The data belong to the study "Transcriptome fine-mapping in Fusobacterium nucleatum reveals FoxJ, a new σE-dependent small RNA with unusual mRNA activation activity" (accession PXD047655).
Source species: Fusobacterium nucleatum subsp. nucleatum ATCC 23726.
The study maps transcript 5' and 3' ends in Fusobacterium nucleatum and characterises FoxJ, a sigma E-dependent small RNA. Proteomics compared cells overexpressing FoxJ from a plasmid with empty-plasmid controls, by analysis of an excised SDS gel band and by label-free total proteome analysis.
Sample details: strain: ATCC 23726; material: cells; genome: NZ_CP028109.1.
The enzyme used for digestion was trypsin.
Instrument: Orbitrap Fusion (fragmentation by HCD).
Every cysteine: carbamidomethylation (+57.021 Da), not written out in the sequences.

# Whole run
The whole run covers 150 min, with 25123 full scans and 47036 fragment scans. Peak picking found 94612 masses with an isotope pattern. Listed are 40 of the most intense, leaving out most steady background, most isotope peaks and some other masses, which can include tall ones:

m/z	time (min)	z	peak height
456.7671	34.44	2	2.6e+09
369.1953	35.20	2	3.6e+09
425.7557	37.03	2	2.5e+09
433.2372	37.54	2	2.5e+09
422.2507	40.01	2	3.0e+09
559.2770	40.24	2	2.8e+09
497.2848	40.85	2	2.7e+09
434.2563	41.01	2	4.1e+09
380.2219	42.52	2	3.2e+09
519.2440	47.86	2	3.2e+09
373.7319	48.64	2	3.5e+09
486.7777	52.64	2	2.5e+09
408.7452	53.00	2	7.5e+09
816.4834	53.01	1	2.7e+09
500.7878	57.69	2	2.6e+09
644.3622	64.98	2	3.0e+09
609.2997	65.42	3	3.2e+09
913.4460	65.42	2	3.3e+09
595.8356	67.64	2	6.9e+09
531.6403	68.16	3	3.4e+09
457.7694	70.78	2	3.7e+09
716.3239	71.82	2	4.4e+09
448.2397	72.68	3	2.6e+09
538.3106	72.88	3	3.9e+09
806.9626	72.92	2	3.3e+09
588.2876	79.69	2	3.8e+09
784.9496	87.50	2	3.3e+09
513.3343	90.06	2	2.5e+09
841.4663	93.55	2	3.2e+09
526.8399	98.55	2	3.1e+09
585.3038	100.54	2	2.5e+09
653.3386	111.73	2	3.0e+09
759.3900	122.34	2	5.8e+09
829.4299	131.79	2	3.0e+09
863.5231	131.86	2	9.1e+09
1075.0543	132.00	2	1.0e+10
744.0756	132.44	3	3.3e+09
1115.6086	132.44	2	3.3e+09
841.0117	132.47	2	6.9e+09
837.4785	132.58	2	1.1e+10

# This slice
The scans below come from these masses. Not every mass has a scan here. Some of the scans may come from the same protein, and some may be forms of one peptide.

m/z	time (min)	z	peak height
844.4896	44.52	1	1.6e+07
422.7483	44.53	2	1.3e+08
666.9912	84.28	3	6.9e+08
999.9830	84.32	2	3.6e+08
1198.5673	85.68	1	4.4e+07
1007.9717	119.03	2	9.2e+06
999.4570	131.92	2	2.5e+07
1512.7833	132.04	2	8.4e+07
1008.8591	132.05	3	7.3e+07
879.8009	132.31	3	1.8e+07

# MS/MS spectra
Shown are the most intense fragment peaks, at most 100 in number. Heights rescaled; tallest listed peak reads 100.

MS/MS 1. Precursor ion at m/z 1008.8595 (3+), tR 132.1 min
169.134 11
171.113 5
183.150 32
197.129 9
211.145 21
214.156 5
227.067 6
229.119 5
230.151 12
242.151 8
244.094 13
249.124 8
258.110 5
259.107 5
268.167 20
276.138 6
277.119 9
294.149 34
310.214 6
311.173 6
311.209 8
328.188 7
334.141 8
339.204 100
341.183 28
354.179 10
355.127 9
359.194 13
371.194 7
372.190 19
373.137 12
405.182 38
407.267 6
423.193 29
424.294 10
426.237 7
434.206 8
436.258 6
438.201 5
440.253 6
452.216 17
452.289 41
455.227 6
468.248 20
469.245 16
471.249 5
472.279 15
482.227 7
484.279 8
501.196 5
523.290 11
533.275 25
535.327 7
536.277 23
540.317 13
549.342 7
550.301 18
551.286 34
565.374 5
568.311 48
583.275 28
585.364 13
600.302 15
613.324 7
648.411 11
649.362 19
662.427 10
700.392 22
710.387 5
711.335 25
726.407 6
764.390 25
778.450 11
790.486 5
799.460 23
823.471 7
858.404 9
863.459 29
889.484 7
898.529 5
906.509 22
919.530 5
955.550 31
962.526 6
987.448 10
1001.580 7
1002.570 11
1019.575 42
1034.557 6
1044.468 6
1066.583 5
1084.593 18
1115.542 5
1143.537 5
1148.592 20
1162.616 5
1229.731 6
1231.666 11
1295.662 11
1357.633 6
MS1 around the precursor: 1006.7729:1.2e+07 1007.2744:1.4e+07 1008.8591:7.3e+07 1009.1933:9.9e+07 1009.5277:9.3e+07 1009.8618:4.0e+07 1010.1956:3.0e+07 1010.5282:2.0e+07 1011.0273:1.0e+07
Assignment: LGSNPVPIQIPIGAEDQFEGVVDLIEM[Oxidation]K
Certainty: 99%
Could also be: n/a
Fragment assignments:
  339.20 internal PIQ
  568.31 b6
  452.29 internal PIQI
  405.18 y3-H2O
  551.29 b6-NH3
  294.15 y2
  955.55 y9-CH4SO
  423.19 y3
  863.46 y7
  583.28 internal PIGAED
  764.39 y6
  536.28 y4
  799.46 y7-CH4SO
  906.51 b9
  700.39 y6-CH4SO
  268.17 internal PIG
  1148.59 y10
  468.25 internal PIGAE
  649.36 y5
  372.19 b4
  550.30 b6-H2O
  1084.59 y10-CH4SO
  452.22 b5-NH3
  469.25 b5
  472.28 y4-CH4SO
  585.36 y5-CH4SO
  359.19 y3-CH4SO
  540.32 a6
  230.15 a3
  373.14 internal EDQ
  1295.66 y11
  1231.67 y11-CH4SO
  1002.57 b10-NH3
  648.41 internal PVPIQI
  778.45 b8
  662.43 internal PIQIPI
  354.18 b4-H2O
  277.12 y2-NH3
  355.13 internal EDQ-H2O
  242.15 internal IGA
  334.14 internal FEG
  1001.58 b10-H2O
  549.34 internal PIQIP
  328.19 internal VDL
  371.19 internal IGAE
  535.33 internal PVPIQ
  889.48 b9-NH3
  276.14 y2-H2O
  962.53 y8
  1229.73 b12
  311.17 internal NPV
  310.21 internal VPI
  407.27 internal PVPI
  898.53 y8-CH4SO
  259.11 internal GSN
  258.11 internal GAE
  471.25 internal DLIE
  171.11 b2

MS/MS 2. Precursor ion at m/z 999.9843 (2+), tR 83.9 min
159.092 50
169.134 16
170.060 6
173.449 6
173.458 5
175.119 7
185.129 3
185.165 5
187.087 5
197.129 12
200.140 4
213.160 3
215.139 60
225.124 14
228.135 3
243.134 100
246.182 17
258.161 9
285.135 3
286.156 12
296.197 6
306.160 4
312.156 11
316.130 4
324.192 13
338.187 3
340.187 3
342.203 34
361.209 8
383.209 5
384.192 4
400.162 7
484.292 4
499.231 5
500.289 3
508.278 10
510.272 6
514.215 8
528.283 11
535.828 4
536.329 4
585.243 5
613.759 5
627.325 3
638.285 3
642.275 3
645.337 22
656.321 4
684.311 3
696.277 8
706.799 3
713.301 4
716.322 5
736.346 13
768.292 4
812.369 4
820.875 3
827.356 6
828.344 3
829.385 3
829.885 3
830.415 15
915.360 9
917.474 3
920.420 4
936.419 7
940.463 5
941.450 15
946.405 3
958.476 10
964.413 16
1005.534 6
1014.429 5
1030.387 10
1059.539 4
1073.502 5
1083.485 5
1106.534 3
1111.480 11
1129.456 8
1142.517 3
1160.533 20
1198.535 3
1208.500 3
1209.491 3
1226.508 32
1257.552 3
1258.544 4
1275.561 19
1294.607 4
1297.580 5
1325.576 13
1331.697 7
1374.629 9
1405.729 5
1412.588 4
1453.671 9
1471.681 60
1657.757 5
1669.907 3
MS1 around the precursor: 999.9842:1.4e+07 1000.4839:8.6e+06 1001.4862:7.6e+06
Assignment: EIVWPVDSDQGQHFDVK
Certainty: 99%
Could also be: n/a
Fragment assignments:
  243.13 b2
  1471.68 y13
  215.14 a2
  159.09 imm W
  342.20 b3
  645.34 y5
  1160.53 y10
  1275.56 y11
  246.18 y2
  169.13 internal PV-CO
  941.45 y8-NH3
  830.42 y7
  225.12 b2-H2O
  324.19 b3-H2O
  736.35 y13^2
  197.13 internal PV
  286.16 internal VW
  528.28 b4
  312.16 internal PVD
  508.28 y4
  958.48 y8
  258.16 internal VW-CO
  1374.63 y12
  1453.67 y13-H2O
  361.21 y3
  514.22 internal PVDSD
  400.16 internal HFD
  510.27 b4-H2O
  383.21 internal VWP
  1657.76 y14
  1073.50 y9
  185.17 internal IV-CO
  499.23 internal HFDV
  940.46 y8-H2O
  1258.54 y11-NH3
  1257.55 y11-H2O
  829.89 y14^2+i
  642.28 internal PVDSDQ
  820.88 y14-NH3^2
  638.29 y11^2
  829.39 y14^2
  285.14 internal HF
  213.16 internal IV
  627.33 y5-H2O
  500.29 a4
  1142.52 y10-H2O

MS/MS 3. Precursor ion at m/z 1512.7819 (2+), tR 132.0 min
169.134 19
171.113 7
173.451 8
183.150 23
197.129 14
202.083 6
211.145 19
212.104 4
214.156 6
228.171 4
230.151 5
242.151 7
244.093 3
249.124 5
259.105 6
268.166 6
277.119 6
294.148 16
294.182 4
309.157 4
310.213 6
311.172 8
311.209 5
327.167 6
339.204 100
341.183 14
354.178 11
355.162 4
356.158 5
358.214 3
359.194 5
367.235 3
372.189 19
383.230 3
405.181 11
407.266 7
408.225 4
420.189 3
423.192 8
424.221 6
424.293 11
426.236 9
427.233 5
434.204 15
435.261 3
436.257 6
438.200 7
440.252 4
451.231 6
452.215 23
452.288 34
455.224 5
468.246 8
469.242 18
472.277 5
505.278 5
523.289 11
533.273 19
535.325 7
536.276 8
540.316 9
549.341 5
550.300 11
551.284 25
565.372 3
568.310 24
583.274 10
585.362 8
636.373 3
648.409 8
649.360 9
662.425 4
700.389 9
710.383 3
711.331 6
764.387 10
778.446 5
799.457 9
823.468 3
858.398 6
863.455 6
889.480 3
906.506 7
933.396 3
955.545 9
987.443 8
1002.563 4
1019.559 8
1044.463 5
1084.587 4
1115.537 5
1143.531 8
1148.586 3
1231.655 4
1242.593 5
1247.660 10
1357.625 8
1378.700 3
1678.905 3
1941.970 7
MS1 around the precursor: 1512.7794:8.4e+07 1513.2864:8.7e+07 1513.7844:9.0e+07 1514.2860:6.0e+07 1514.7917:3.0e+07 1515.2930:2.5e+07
The same neutral mass as scan 1, in a different charge state and at about the same time. Shared peaks include scan 1's b9, y2, y3, y4, y5, y6, y7 and y10.
Assignment: LGSNPVPIQIPIGAEDQFEGVVDLIEM[Oxidation]K
Certainty: 99%
Could also be: n/a
Fragment assignments:
  339.20 internal PIQ
  452.29 internal PIQI
  551.28 b6-NH3
  568.31 b6
  452.22 b5-NH3
  372.19 b4
  469.24 b5
  294.15 y2
  550.30 b6-H2O
  354.18 b4-H2O
  405.18 y3-H2O
  583.27 internal PIGAED
  764.39 y6
  700.39 y6-CH4SO
  799.46 y7-CH4SO
  955.55 y9-CH4SO
  649.36 y5
  540.32 a6
  648.41 internal PVPIQI
  585.36 y5-CH4SO
  468.25 internal PIGAE
  423.19 y3
  536.28 y4
  311.17 internal NPV
  171.11 b2
  242.15 internal IGA
  535.33 internal PVPIQ
  906.51 b9
  407.27 internal PVPI
  863.46 y7
  310.21 internal VPI
  268.17 internal PIG
  451.23 b5-H2O
  277.12 y2-NH3
  259.11 internal GSN
  230.15 a3
  549.34 internal PIQIP
  356.16 internal GSNP
  778.45 b8
  472.28 y4-CH4SO
  359.19 y3-CH4SO
  294.18 internal PVP
  408.23 internal NPVP
  355.16 b4-NH3
  662.43 internal PIQIPI
  1231.66 y11-CH4SO
  1084.59 y10-CH4SO
  1002.56 b10-NH3
  1148.59 y10
  889.48 b9-NH3

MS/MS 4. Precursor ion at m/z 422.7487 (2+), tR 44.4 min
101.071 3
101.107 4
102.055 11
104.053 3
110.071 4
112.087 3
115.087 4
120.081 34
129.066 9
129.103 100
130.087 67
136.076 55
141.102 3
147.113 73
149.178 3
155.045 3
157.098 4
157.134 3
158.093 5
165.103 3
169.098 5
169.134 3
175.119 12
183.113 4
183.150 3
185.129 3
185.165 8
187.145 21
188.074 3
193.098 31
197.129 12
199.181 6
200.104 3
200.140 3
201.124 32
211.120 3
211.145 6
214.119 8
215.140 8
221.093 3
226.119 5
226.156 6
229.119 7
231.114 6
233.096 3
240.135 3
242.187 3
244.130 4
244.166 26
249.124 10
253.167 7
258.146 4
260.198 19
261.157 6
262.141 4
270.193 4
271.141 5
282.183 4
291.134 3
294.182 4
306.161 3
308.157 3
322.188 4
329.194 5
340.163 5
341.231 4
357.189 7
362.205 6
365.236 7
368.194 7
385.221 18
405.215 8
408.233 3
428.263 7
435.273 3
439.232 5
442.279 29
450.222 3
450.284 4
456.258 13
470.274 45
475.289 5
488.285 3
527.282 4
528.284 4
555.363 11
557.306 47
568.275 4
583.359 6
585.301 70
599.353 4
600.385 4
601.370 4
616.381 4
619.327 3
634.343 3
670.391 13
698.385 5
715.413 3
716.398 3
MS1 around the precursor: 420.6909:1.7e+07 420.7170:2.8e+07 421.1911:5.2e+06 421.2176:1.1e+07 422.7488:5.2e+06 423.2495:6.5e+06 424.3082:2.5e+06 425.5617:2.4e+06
Assignment: DIRAELK
Certainty: 99%
Could also be: n/a
Fragment assignments:
  129.10 y1-H2O
  147.11 y1
  585.30 b5
  130.09 y1-NH3
  557.31 a5
  470.27 internal IRAE
  201.12 a2
  260.20 y2
  385.22 b3
  670.39 a6
  456.26 b4
  102.06 imm E
  428.26 a4
  229.12 b2
  368.19 b3-NH3
  365.24 y6^2
  357.19 internal RAE
  439.23 b4-NH3
  698.39 b6
  599.35 y5-NH3
  616.38 y5
  101.11 imm K
  341.23 internal IRA
  568.28 b5-NH3
  242.19 y2-H2O
  112.09 imm R-NH3

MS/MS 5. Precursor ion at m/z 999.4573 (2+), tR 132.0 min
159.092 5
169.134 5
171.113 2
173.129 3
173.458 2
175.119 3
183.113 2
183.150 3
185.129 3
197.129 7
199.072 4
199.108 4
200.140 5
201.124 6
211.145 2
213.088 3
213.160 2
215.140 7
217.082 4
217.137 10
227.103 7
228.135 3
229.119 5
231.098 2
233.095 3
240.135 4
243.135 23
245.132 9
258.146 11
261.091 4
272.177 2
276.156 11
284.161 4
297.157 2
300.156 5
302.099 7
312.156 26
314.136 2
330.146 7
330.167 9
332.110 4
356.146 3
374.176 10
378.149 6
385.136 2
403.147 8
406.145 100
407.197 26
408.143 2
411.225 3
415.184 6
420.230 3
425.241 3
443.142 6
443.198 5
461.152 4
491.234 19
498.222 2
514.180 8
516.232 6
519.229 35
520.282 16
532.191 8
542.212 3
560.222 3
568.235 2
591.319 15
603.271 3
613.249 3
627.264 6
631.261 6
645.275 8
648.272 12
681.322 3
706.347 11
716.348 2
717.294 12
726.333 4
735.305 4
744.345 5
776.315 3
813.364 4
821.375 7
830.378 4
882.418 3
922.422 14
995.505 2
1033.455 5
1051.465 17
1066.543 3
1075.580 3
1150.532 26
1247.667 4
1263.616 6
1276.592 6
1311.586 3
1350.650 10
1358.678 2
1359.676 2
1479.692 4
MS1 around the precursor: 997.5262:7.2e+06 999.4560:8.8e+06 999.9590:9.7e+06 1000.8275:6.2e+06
Assignment: [Gln->pyro-Glu]-QYMLESIVETDDALMEK
Certainty: 99%
Could also be: n/a
Fragment assignments:
  406.15 b3
  519.23 b4
  1150.53 y10
  312.16 internal LES-H2O
  407.20 y3
  243.14 internal LE
  491.23 a4
  1051.47 y9
  520.28 y4
  591.32 y5
  922.42 y8
  717.29 b6-H2O
  648.27 b5
  258.15 y2-H2O
  706.35 y6
  276.16 y2
  374.18 internal MLE
  1350.65 y12
  217.14 internal ML-CO
  330.17 internal LES
  245.13 internal ML
  403.15 internal TDDA
  821.38 y7
  215.14 internal LE-CO
  302.10 internal DDA
  1263.62 y11
  201.12 internal SI
  378.15 a3
  415.18 internal DDAL
  229.12 internal VE
  1033.46 y9-H2O
  300.16 internal DAL
  332.11 internal TDD
  199.07 internal ES-H2O
  261.09 internal ME
  735.31 b6
  461.15 internal ETDD
  1479.69 y13
  217.08 internal ES
  830.38 b7-H2O
  173.13 internal SI-CO
  185.13 internal AL
  233.10 internal ME-CO
  213.09 internal ET-H2O
  183.11 internal SI-H2O
  213.16 internal IV
  231.10 internal ET

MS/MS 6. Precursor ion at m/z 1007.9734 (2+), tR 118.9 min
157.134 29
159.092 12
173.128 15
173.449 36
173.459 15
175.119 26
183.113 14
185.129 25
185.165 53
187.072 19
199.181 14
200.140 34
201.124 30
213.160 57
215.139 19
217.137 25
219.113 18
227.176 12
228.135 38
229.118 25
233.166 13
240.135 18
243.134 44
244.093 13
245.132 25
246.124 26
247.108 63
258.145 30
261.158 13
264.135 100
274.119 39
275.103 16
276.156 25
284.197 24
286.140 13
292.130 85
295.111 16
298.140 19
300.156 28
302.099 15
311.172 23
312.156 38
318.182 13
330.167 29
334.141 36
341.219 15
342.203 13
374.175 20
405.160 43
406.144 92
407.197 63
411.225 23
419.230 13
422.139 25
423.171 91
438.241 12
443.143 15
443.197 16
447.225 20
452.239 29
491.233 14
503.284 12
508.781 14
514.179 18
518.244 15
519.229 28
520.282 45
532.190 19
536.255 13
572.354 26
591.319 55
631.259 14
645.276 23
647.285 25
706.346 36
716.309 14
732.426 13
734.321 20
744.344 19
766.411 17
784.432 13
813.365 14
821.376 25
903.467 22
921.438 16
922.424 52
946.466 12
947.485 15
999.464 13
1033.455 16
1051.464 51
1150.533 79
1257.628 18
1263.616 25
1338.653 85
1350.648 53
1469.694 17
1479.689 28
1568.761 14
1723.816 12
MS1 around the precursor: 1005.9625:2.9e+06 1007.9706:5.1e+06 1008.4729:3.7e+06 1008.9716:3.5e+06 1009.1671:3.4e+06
Compared with scan 5, the neutral mass is about 17.03 Da heavier. Shared peaks include scan 5's y6, y7, y8, y9, y10, y11, y12 and y13. Shifted by that mass: scan 5's b3 to 423.17, b4 to 536.26.
Assignment: QYMLESIVETDDALMEK
Certainty: 99%
Could also be: n/a
Fragment assignments:
  264.14 a2
  406.14 b3-NH3
  423.17 b3
  292.13 b2
  1150.53 y10
  407.20 y3
  213.16 internal IV
  591.32 y5
  185.17 internal IV-CO
  1350.65 y12
  922.42 y8
  1051.46 y9
  520.28 y4
  243.13 internal LE
  405.16 b3-H2O
  274.12 b2-H2O
  312.16 internal LES-H2O
  706.35 y6
  258.15 y2-H2O
  201.12 internal SI
  157.13 internal AL-CO
  330.17 internal LES
  300.16 internal DAL
  519.23 b4-NH3
  1479.69 y13
  229.12 internal VE
  1263.62 y11
  185.13 internal AL
  821.38 y7
  647.29 b5-H2O
  245.13 internal ML
  217.14 internal ML-CO
  276.16 y2
  374.18 internal MLE
  734.32 b6-H2O
  215.14 internal LE-CO
  187.07 internal DA
  295.11 internal YM
  275.10 b2-NH3
  1033.46 y9-H2O
  302.10 internal DDA
  518.24 b4-H2O
  173.13 internal SI-CO
  183.11 internal SI-H2O
  342.20 internal IVE
  536.26 b4
  999.46 p-NH3^2
  946.47 b8-H2O
  1723.82 y15

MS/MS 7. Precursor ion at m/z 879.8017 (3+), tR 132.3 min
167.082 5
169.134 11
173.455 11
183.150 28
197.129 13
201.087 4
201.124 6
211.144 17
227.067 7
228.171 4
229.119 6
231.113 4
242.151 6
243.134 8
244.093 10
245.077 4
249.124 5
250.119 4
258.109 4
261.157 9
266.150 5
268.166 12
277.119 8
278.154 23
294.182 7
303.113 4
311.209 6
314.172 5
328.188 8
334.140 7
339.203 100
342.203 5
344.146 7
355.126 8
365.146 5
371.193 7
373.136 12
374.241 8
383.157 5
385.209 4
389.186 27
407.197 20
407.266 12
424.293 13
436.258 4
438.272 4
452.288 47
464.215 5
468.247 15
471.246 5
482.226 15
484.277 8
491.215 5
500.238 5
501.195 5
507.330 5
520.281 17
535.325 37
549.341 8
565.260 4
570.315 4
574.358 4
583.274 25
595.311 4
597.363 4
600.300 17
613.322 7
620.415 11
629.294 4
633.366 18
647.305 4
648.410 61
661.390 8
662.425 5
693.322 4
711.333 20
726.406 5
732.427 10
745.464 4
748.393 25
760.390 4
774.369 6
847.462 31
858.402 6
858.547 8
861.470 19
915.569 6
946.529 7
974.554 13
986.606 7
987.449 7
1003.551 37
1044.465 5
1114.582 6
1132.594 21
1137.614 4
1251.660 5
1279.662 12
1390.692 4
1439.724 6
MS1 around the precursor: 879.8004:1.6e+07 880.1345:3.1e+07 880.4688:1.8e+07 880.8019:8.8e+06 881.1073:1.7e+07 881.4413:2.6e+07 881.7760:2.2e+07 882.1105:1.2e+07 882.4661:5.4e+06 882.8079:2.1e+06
Assignment: PVPIQIPIGAEDQFEGVVDLIEMK
Certainty: 99%
Could also be: n/a
Fragment assignments:
  339.20 internal PIQ
  648.41 b6
  452.29 internal PIQI
  1003.55 y9
  535.33 b5
  847.46 y7
  389.19 y3-H2O
  748.39 y6
  583.27 internal PIGAED
  278.15 y2
  1132.59 y10
  407.20 y3
  633.37 y5
  520.28 y4
  468.25 internal PIGAE
  197.13 b2
  407.27 b4
  1279.66 y11
  373.14 internal EDQ
  268.17 internal PIG
  620.42 a6
  169.13 a2
  328.19 internal VDL
  549.34 internal PIQIP
  858.55 b8
  355.13 internal EDQ-H2O
  986.61 b10
  294.18 b3
  946.53 y8
  371.19 internal IGAE
  334.14 internal FEG
  242.15 internal IGA
  1114.58 y10-H2O
  915.57 b9
  471.25 internal DLIE
  507.33 a5
  342.20 internal DLI
  662.43 internal PIQIPI
  314.17 internal VVD
  438.27 internal VPIQ
  1390.69 y12-NH3
  385.21 internal EGVV
  258.11 internal GAE
  745.46 b7

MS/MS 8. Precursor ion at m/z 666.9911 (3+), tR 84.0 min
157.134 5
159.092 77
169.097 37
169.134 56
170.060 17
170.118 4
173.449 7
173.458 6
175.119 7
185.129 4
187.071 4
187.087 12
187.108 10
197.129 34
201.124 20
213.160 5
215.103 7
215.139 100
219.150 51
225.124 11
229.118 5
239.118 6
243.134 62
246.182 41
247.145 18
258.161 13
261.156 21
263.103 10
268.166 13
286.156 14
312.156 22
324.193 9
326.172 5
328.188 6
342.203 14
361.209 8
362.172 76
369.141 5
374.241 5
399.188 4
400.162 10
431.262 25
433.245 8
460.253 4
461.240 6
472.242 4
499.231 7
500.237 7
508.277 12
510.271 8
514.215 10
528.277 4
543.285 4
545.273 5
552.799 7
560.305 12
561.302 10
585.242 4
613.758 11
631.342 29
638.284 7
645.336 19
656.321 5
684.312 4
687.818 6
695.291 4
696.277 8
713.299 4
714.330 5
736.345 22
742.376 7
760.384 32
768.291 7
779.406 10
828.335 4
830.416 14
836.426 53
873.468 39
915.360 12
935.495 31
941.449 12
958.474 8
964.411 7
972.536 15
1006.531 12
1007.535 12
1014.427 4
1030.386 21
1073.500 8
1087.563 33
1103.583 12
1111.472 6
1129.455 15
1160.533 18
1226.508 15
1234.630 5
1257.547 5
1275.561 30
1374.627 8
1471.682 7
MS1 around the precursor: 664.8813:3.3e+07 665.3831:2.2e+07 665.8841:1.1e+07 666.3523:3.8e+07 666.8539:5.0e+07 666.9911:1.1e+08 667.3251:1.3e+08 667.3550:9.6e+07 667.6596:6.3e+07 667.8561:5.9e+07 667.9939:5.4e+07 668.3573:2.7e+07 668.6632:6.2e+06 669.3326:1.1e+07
The same neutral mass as scan 2, at another charge and at about the same time. The peaks in common include scan 2's y8, y9, y10, y11, y11^2, y12, y13 and y13^2.
Assignment: EIVWPVDSDQGQHFDVK
Certainty: 99%
Could also be: n/a
Fragment assignments:
  215.14 a2
  159.09 imm W
  243.13 b2
  246.18 y2
  1275.56 y11
  736.35 y13^2
  312.16 internal PVD
  645.34 y5
  1160.53 y10
  342.20 b3
  830.42 y7
  508.28 y4
  941.45 y8-NH3
  225.12 b2-H2O
  514.22 internal PVDSD
  400.16 internal HFD
  324.19 b3-H2O
  510.27 b4-H2O
  361.21 y3
  958.47 y8
  1374.63 y12
  1073.50 y9
  638.28 y11^2
  499.23 internal HFDV
  1471.68 y13
  687.82 y12^2
  1257.55 y11-H2O
  399.19 internal PVDS
  528.28 b4
Further peaks fit a co-eluting peptide: VFDVIEAEGLNK, charge 2, m/z 667.35; its peaks: b2 247.15, y2 261.16, b3 362.17, y3 374.24, y4 431.26, b4 461.24, y5 560.31, y6 631.34, y7 760.38, y8 873.47, y9 972.54, y10 1087.56, y11 1234.63

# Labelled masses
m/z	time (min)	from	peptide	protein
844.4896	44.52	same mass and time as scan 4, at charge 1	DIRAELK	fusA
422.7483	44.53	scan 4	DIRAELK	fusA
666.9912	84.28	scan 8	EIVWPVDSDQGQHFDVK	fusA
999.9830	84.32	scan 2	EIVWPVDSDQGQHFDVK	fusA
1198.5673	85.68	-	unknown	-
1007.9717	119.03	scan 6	QYMLESIVETDDALMEK	fusA
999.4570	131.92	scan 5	[Gln->pyro-Glu]-QYMLESIVETDDALMEK	fusA
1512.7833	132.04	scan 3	LGSNPVPIQIPIGAEDQFEGVVDLIEM[Oxidation]K	fusA
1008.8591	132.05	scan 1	LGSNPVPIQIPIGAEDQFEGVVDLIEM[Oxidation]K	fusA
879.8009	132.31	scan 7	PVPIQIPIGAEDQFEGVVDLIEMK	fusA

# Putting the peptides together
- Scans 1, 2, 3, 4, 5, 6, 7 and 8: 5 peptides of Elongation factor G (fusA, Q8R602). These scans cover residues 155-206 and 214-230 of its 693 residues.